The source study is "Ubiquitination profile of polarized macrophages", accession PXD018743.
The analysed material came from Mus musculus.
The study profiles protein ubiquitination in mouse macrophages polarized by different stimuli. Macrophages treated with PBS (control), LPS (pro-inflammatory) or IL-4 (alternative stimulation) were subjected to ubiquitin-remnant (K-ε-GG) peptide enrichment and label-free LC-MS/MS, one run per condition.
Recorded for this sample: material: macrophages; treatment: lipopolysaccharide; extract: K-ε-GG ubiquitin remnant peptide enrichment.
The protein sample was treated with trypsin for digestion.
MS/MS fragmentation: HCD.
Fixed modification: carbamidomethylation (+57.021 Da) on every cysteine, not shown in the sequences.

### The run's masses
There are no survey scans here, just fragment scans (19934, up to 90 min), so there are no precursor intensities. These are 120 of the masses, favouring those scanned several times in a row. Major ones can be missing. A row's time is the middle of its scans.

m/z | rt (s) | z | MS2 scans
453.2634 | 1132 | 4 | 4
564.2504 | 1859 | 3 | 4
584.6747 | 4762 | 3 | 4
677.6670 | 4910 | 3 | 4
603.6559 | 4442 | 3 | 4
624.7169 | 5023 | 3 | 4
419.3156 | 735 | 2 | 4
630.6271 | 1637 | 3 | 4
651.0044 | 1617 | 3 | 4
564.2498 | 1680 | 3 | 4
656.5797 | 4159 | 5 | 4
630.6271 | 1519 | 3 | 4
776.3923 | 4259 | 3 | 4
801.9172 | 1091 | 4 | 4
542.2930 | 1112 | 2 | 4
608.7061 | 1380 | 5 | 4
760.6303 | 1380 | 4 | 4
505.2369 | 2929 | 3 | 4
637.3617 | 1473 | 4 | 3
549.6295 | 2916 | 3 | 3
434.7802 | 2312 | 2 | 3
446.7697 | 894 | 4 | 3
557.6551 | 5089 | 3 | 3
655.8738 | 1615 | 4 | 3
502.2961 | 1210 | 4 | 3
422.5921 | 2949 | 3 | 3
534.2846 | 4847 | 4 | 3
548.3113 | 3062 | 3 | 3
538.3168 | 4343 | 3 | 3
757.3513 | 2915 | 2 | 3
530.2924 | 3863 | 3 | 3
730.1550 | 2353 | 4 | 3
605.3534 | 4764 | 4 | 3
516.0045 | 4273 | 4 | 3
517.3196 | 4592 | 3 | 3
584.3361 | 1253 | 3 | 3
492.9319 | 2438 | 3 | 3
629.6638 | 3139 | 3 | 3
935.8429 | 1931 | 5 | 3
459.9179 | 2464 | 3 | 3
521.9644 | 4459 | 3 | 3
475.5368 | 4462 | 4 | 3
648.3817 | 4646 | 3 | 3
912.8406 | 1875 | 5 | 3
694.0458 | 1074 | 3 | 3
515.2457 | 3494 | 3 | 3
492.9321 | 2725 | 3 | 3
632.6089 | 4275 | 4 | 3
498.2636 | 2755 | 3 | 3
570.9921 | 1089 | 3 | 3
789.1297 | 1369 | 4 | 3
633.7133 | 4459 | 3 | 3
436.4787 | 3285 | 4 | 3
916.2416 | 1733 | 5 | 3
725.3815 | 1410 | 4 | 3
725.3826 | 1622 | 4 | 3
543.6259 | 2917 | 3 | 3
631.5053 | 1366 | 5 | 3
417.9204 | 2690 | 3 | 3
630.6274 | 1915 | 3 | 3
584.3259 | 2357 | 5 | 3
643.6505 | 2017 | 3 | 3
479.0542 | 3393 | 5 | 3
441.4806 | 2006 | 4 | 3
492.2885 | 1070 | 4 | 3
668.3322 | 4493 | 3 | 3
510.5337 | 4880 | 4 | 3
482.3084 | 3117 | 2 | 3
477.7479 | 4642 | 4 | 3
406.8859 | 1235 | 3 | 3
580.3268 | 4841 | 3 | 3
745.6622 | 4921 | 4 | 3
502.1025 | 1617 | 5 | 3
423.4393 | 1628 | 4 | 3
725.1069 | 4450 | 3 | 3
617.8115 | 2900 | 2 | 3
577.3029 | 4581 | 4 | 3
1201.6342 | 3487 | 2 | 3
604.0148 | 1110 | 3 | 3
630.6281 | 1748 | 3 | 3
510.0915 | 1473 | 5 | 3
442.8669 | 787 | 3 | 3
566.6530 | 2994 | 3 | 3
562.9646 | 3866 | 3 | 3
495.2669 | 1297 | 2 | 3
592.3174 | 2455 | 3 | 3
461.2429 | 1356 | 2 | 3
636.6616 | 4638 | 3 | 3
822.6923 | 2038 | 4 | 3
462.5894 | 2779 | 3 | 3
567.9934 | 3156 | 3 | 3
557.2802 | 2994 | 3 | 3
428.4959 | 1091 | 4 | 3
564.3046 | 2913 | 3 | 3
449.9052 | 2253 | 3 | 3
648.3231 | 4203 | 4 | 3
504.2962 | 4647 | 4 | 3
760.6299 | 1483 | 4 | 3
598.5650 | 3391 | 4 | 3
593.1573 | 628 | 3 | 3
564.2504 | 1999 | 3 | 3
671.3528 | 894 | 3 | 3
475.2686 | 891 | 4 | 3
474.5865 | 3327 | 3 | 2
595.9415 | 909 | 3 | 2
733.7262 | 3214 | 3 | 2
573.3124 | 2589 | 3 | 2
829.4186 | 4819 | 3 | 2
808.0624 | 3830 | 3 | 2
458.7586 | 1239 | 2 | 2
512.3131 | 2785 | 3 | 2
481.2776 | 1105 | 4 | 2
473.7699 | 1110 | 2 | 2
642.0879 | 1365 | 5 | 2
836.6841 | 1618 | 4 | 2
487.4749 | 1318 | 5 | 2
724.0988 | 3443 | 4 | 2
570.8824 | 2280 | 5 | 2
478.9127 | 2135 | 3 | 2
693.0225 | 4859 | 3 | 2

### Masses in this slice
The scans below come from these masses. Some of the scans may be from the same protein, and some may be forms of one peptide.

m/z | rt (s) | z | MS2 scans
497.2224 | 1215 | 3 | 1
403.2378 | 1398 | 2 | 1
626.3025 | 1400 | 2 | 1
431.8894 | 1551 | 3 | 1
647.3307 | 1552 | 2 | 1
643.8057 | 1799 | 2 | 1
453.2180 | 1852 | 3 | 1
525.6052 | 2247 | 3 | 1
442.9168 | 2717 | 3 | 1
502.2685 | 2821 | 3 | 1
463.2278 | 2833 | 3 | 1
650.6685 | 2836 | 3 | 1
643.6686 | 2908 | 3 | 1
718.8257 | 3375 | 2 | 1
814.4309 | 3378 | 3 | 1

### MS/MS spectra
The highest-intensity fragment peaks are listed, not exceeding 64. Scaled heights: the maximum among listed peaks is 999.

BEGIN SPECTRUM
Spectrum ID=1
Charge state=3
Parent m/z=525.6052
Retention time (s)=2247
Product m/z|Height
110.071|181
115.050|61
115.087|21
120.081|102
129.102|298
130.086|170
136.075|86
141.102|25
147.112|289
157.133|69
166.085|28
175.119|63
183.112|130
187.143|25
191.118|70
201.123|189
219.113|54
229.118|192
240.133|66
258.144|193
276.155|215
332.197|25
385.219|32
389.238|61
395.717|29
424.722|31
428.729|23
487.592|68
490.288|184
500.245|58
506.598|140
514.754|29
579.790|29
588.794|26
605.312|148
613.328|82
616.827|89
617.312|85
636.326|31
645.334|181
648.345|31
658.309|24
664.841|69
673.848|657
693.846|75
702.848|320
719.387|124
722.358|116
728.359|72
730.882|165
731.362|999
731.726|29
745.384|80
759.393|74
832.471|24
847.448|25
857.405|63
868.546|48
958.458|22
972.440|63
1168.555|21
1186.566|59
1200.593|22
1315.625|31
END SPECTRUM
Marked peaks:
129.10  y1-18
130.09  y1-17
147.11  y1
201.12  a2
229.12  b2
258.14  y2-18
276.16  y2
385.22  DLR internal
389.24  y3
490.29  y4
500.25  DLRD internal
605.31  y5
613.33  b5
664.84  y10-18^2
673.85  y10^2
722.36  y11-18^2
728.36  b6
731.36  y11^2
847.45  y6
1168.56  b9-18
1186.57  b9
Proposed peptides:
1. LDLRDDK[+114.0429]DTIEK	99%
Source protein: Ras-related C3 botulinum toxin substrate 1 (Rac1, P63001) (or a close relative)

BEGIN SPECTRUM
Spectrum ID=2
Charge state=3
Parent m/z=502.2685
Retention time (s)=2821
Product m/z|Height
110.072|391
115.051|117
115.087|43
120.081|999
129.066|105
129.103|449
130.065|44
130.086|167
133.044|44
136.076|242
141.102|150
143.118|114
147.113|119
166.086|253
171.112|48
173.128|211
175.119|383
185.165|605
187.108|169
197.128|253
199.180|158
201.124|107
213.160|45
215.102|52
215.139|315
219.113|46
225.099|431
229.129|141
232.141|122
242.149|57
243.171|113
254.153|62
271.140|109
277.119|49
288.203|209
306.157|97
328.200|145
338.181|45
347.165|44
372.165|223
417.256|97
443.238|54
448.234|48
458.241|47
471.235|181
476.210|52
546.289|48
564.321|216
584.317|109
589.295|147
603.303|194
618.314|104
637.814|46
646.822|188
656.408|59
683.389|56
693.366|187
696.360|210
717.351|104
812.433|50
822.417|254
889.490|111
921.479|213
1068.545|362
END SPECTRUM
Marked peaks:
110.07  imm H
120.08  imm F
175.12  y1
185.17  a2
187.11  VS internal
213.16  b2
225.10  SH internal
277.12  EF internal
338.18  y4-18^2
372.17  SHF internal
417.26  y2
471.24  b8^2
564.32  y3
584.32  b5
603.30  y8^2
637.81  y9-18^2
646.82  y9^2
683.39  b6
693.37  y4
696.36  y10^2
812.43  b7
822.42  y5
921.48  y6
1068.55  y7
Proposed peptides:
1. LVSHFVEEFK[+114.0429]R	99%
Source protein: Heat shock 70 kDa protein 1A (Hspa1a, Q61696) (or a close relative)

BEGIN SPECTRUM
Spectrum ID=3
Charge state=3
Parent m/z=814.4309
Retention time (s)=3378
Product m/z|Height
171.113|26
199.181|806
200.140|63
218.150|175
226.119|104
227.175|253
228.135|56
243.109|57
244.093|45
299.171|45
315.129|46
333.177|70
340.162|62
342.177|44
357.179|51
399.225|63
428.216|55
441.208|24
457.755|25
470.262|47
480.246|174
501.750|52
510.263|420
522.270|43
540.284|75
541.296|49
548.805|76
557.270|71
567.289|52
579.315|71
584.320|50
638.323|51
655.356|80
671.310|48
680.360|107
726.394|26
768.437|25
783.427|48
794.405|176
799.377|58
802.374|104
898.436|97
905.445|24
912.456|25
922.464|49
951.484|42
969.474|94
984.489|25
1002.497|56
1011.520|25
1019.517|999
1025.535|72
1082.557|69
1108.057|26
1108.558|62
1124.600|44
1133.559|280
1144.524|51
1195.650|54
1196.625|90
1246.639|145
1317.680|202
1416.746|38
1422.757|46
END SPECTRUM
Marked peaks:
171.11  IG internal
199.18  a2
200.14  y2-18
218.15  y2
226.12  PQ internal
227.18  b2
228.14  QV internal
243.11  NQ internal
244.09  GDA internal
299.17  QVA internal
315.13  GDAA internal
333.18  y3
340.16  NPQ internal
342.18  NQV internal
357.18  IGDA internal
399.23  b4
441.21  PQNT internal
470.26  b5
480.25  y4
501.75  y9-17^2
510.26  y9^2
541.30  b6
567.29  y10^2
579.32  y5
680.36  y6
783.43  b7
794.41  y7
905.45  y8-17
922.46  y8
1002.50  y9-17
1019.52  y9
1025.54  b9
1108.06  y20^2
1108.56  y20^2+i
1124.60  b10
1133.56  y10
1195.65  b11
1246.64  y11
1317.68  y12
1416.75  y13
1422.76  b13
Proposed peptides:
1. LIGDAAK[+114.0429]NQVALNPQNTVFDAK	99%
Source protein: Heat shock 70 kDa protein 1A (Hspa1a, Q61696) (or a close relative)

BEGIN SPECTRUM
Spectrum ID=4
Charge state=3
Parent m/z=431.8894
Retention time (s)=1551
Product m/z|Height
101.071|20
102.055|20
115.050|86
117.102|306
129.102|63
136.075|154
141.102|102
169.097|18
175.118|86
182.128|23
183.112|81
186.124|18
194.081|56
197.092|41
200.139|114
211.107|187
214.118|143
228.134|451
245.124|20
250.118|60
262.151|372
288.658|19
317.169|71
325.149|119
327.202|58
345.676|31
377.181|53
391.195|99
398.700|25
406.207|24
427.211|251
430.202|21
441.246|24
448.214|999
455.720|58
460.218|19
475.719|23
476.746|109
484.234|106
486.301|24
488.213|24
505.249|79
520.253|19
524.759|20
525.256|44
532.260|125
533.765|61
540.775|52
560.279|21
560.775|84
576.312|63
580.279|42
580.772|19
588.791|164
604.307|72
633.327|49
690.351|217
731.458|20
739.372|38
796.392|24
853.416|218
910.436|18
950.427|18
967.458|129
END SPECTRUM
Marked peaks:
101.07  imm Q
102.06  imm E
136.08  imm Y
175.12  y1
186.12  VN-28 internal
200.14  a2
211.11  b2-17
214.12  VN internal
228.13  b2
245.12  y2-17
262.15  y2
327.20  b3
345.68  y5^2
377.18  VNY internal
391.20  y3
406.21  YK[+114.0429] internal
427.21  y6^2
430.20  y4-18
441.25  b4
448.21  y4
475.72  y7-17^2
484.23  y7^2
520.25  NYK[+114.0429] internal
524.76  y8-18^2
525.26  y8-17^2
533.77  y8^2
560.28  b9^2
576.31  a5
588.79  y9-18^2
604.31  b5
690.35  y5
853.42  y6
950.43  y7-17
967.46  y7
Proposed peptides:
1. VQVNYK[+114.0429]GESR	99%
Source protein: Heat shock 70 kDa protein 1A (Hspa1a, Q61696) (or a close relative)

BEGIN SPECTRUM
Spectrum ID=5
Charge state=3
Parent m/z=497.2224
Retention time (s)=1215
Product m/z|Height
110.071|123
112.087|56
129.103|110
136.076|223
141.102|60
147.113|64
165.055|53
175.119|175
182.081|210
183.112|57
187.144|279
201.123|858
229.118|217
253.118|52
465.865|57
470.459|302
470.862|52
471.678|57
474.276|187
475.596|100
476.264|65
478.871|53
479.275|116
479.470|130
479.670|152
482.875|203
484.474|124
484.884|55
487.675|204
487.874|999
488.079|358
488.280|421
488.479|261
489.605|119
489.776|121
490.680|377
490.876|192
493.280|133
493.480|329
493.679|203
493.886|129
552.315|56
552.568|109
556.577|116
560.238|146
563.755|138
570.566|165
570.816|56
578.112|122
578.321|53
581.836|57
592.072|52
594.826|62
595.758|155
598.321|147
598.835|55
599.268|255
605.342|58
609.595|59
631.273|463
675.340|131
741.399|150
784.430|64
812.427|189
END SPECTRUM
Marked peaks:
110.07  imm H
112.09  imm R-17
175.12  y1
201.12  a2
229.12  b2
560.24  y7^2
563.76  y8-64^2
595.76  y8^2
631.27  y9^2
675.34  y4
Proposed peptides:
1. DLAAM[+15.9949]CHEK[+114.0429]ER	98%
Source protein: HAUS augmin-like complex subunit 8 (Haus8, Q99L00)

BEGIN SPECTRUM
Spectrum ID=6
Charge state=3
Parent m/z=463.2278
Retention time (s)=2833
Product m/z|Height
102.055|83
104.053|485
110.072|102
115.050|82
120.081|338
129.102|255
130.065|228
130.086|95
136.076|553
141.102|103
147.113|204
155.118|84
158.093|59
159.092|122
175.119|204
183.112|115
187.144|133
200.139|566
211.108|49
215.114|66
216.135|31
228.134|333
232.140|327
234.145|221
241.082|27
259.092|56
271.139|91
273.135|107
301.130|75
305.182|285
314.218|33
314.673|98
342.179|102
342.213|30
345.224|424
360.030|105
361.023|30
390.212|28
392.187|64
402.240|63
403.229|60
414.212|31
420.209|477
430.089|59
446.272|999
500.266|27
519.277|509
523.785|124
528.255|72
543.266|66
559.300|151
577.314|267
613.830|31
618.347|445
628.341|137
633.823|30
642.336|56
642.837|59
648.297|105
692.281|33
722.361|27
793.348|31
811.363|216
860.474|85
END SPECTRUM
Marked peaks:
102.06  imm E
104.05  imm M
120.08  imm F
136.08  imm Y
158.09  y1-17
175.12  y1
215.11  y2-17
232.14  y2
241.08  EE-18 internal
259.09  EE internal
345.22  y3
390.21  b2
446.27  y4
559.30  y5-18
577.31  y5
648.30  b4
722.36  y6-18
793.35  b5-18
811.36  b5
Proposed peptides:
1. FK[+114.0429]EEYMTLGR	99%
Source protein: HAUS augmin-like complex subunit 8 (Haus8, Q99L00)

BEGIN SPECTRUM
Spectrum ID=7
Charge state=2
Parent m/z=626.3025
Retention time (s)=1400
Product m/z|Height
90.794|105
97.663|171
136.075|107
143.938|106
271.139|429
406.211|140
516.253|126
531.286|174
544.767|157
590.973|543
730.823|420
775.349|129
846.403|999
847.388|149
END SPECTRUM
Marked peaks:
136.08  imm Y
406.21  b2
531.29  y4
544.77  y8^2
775.35  y6
846.40  y7
Proposed peptides:
1. YK[+114.0429]AEDEVQR	99%
Source protein: Heat shock 70 kDa protein 1A (Hspa1a, Q61696) (or a close relative)

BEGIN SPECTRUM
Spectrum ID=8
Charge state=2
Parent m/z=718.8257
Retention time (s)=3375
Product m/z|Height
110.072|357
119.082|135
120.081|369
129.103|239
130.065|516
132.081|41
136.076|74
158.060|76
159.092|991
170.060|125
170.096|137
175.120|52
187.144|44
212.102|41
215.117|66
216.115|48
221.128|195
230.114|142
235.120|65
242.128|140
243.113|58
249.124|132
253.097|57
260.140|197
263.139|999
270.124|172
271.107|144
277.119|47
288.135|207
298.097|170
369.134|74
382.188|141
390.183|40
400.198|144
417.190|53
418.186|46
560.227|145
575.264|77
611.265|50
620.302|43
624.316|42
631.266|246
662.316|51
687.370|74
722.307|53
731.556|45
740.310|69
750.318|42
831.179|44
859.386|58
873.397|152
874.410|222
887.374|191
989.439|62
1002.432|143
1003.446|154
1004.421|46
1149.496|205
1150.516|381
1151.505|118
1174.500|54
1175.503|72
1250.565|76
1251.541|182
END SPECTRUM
Marked peaks:
110.07  imm H
120.08  imm F
159.09  imm W
221.13  TF-28 internal
235.12  HP internal
249.12  TF internal
260.14  a2
263.14  y2
270.12  b2-18
277.12  FE internal
288.14  b2
298.10  CH internal
369.13  ACH internal
382.19  y3-18
400.20  y3
417.19  b3-18
560.23  y4
575.26  y8^2
620.30  TFEK[+114.0429] internal
631.27  y5
873.40  y6
1002.43  y7
1149.50  y8
1174.50  b8
1175.50  b8+i
1250.57  y9
Proposed peptides:
1. WTFEK[+114.0429]ACHPF	99%
Source protein: Torsin-1A-interacting protein 2, isoform IFRG15 (Tor1aip2, Q9ER81)

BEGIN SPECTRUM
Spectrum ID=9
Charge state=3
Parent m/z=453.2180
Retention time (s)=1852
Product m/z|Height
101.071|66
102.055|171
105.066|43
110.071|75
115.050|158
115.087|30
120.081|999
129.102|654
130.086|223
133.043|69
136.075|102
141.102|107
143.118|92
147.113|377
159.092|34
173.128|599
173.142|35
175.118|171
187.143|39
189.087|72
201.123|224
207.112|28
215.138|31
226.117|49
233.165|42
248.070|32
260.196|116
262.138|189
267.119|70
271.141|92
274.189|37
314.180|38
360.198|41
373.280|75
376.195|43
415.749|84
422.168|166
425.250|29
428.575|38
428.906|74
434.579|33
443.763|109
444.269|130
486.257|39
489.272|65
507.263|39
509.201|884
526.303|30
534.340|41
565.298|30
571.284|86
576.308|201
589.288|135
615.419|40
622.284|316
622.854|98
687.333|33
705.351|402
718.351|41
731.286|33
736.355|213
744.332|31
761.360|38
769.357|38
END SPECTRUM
Marked peaks:
120.08  imm F
129.10  y1-18
130.09  y1-17
133.04  imm C(cam)
147.11  y1
173.13  IS-28 internal
189.09  ST internal
201.12  IS internal
248.07  SC internal
262.14  y2
314.18  b2
422.17  y3
509.20  y4
571.28  b5-18
589.29  b5
622.28  y5
718.35  b6-18
736.36  b6
769.36  y6
Proposed peptides:
1. AK[+114.0429]STSFISCDK	99%
Source protein: HAUS augmin-like complex subunit 8 (Haus8, Q99L00)

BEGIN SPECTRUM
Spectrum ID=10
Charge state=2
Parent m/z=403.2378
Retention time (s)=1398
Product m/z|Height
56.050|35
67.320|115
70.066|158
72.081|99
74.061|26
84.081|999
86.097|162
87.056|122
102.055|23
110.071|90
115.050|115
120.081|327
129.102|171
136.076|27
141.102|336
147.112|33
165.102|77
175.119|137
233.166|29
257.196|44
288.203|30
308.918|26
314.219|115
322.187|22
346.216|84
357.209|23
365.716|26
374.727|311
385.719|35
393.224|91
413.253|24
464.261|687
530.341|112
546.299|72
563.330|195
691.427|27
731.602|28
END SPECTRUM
Marked peaks: no assignments
Proposed peptides: none found

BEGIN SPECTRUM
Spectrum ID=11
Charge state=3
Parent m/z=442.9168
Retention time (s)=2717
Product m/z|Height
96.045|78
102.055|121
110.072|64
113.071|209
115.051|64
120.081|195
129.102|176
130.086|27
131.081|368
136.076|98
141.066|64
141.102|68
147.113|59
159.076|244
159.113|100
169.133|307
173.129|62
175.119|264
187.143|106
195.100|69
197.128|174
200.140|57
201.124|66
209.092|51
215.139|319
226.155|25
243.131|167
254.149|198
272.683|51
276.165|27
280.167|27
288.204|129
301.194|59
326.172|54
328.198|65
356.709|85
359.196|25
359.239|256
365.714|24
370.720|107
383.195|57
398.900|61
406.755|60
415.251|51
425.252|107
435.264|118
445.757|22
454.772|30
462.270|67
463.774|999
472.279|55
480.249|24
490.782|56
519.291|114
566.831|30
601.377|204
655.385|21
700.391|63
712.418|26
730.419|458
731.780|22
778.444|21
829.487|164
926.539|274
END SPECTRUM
Marked peaks:
102.06  imm E
131.08  a2
141.07  b2-18
159.08  b2
169.13  PV-28 internal
175.12  y1
187.14  TL-28 internal
197.13  PV internal
215.14  TL internal
243.13  LE internal
254.15  b3-18
288.20  y2
301.19  y4^2
326.17  EPV internal
356.71  y5-18^2
359.24  y3
365.71  y5^2
383.20  b4-18
415.25  y6^2
454.77  y7-18^2
463.77  y7^2
480.25  b5-18
519.29  y8-18^2
601.38  y4
730.42  y5
829.49  y6
926.54  y7
Proposed peptides:
1. GTLEPVEK[+114.0429]ALR	99%
Source protein: Heat shock 70 kDa protein 1A (Hspa1a, Q61696) (or a close relative)

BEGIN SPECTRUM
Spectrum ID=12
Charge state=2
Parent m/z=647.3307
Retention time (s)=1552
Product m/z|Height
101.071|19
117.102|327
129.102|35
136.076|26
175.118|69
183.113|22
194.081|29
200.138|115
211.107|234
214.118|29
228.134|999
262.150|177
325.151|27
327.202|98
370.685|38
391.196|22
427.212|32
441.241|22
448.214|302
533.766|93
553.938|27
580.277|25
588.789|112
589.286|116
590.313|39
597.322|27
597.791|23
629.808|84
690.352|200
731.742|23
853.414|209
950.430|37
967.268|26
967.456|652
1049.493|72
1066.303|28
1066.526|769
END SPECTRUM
The same neutral mass as scan 4, in a different charge state and at about the same time. Shared peaks include scan 4's y2, y3, y4, y5, y6, y6^2, y7 and y8^2.
Marked peaks:
101.07  imm Q
136.08  imm Y
175.12  y1
200.14  a2
211.11  b2-17
214.12  VN internal
228.13  b2
262.15  y2
327.20  b3
391.20  y3
427.21  y6^2
441.24  b4
448.21  y4
533.77  y8^2
588.79  y9-18^2
589.29  y9-17^2
597.79  y9^2
690.35  y5
853.41  y6
950.43  y7-17
967.46  y7
1049.49  y8-17
1066.53  y8
Proposed peptides:
1. VQVNYK[+114.0429]GESR	99%
Source protein: Heat shock 70 kDa protein 1A (Hspa1a, Q61696) (or a close relative)

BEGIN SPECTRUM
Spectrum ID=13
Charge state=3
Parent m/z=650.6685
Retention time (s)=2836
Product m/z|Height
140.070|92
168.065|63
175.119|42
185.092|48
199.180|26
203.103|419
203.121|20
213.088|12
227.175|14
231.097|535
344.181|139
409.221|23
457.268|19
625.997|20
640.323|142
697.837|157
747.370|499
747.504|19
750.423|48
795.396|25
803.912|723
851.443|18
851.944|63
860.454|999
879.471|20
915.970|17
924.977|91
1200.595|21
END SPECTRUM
Marked peaks:
175.12  y1
199.18  LL-28 internal
203.10  a2
213.09  b2-18
227.18  LL internal
231.10  b2
344.18  b3
409.22  y3
457.27  b4
640.32  y9^2
697.84  y10^2
747.37  y11^2
750.42  y5
795.40  y12-17^2
803.91  y12^2
851.44  y13-18^2
851.94  y13-17^2
860.45  y13^2
879.47  y6
915.97  y14-18^2
924.98  y14^2
Proposed peptides:
1. TELLVDRDEEVK[+114.0429]SFR	99%
Source protein: Ethanolamine kinase 1 (Etnk1, Q9D4V0)

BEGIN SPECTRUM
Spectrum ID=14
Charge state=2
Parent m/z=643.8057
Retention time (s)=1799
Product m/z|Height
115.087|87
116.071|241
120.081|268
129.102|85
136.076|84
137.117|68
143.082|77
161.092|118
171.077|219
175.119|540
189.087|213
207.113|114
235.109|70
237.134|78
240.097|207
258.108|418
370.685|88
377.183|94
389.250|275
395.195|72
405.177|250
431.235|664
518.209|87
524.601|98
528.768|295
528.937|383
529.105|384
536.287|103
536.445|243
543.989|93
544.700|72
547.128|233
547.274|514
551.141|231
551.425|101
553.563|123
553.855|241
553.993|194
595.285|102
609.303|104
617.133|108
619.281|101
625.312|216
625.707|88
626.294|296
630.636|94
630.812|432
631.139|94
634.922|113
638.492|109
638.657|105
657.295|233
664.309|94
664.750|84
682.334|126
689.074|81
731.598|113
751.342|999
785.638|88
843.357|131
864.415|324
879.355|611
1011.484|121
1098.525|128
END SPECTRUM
Marked peaks:
120.08  imm F
129.10  y1-18
161.09  a2
171.08  b2-18
189.09  b2
258.11  b3-18
389.25  y2
405.18  b4-18
664.31  y4
751.34  y5
1098.53  y8
Proposed peptides:
1. STSFISCDK[+114.0429]K	95%
Source protein: HAUS augmin-like complex subunit 8 (Haus8, Q99L00)

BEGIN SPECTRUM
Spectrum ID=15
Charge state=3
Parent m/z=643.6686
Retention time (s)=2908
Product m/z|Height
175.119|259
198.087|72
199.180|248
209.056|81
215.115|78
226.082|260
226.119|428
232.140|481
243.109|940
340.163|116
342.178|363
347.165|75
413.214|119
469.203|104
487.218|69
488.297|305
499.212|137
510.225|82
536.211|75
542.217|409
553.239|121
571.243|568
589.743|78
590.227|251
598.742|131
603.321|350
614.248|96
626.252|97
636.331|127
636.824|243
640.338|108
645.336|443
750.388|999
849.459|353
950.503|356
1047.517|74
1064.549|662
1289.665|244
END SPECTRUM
Marked peaks:
175.12  y1
215.12  a2
226.08  b2-17
226.12  PQ internal
243.11  b2
340.16  NPQ internal
342.18  b3
413.21  b4
488.30  y3
603.32  y4
636.33  y10-18^2
636.82  y10-17^2
640.34  b6
645.34  y10^2
750.39  y5
849.46  y6
950.50  y7
1047.52  y8-17
1064.55  y8
1289.67  y10
Proposed peptides:
1. NQVALNPQNTVFDAK[+114.0429]R	99%
Source protein: Heat shock 70 kDa protein 1A (Hspa1a, Q61696) (or a close relative)

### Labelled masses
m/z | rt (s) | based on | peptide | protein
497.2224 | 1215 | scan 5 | DLAAM[+15.9949]CHEK[+114.0429]ER | Haus8
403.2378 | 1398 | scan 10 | unlabelled | -
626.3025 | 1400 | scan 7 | YK[+114.0429]AEDEVQR | Hspa1a (or a close relative)
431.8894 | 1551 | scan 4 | VQVNYK[+114.0429]GESR | Hspa1a (or a close relative)
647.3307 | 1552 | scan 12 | VQVNYK[+114.0429]GESR | Hspa1a (or a close relative)
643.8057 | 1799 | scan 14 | STSFISCDK[+114.0429]K | Haus8
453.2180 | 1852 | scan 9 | AK[+114.0429]STSFISCDK | Haus8
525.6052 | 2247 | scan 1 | LDLRDDK[+114.0429]DTIEK | Rac1 (or a close relative)
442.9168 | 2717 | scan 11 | GTLEPVEK[+114.0429]ALR | Hspa1a (or a close relative)
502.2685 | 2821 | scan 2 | LVSHFVEEFK[+114.0429]R | Hspa1a (or a close relative)
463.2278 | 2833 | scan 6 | FK[+114.0429]EEYMTLGR | Haus8
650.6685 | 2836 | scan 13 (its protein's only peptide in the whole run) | TELLVDRDEEVK[+114.0429]SFR | Etnk1 (rests on one peptide)
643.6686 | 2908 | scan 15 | NQVALNPQNTVFDAK[+114.0429]R | Hspa1a (or a close relative)
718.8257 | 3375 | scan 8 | WTFEK[+114.0429]ACHPF | Tor1aip2
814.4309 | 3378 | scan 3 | LIGDAAK[+114.0429]NQVALNPQNTVFDAK | Hspa1a (or a close relative)

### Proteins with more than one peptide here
- Scans 2, 3, 4, 7, 11, 12 and 15: 6 peptides of Heat shock 70 kDa protein 1A (Hspa1a, Q61696). These scans cover residues 50-72, 103-112, 237-247, 312-322 and 525-533 of its 641 residues. Each could also come from a close relative.
- Scans 5, 6, 9 and 14: 4 peptides of HAUS augmin-like complex subunit 8 (Haus8, Q99L00). These scans cover residues 121-132, 177-187 and 229-238 of its 373 residues.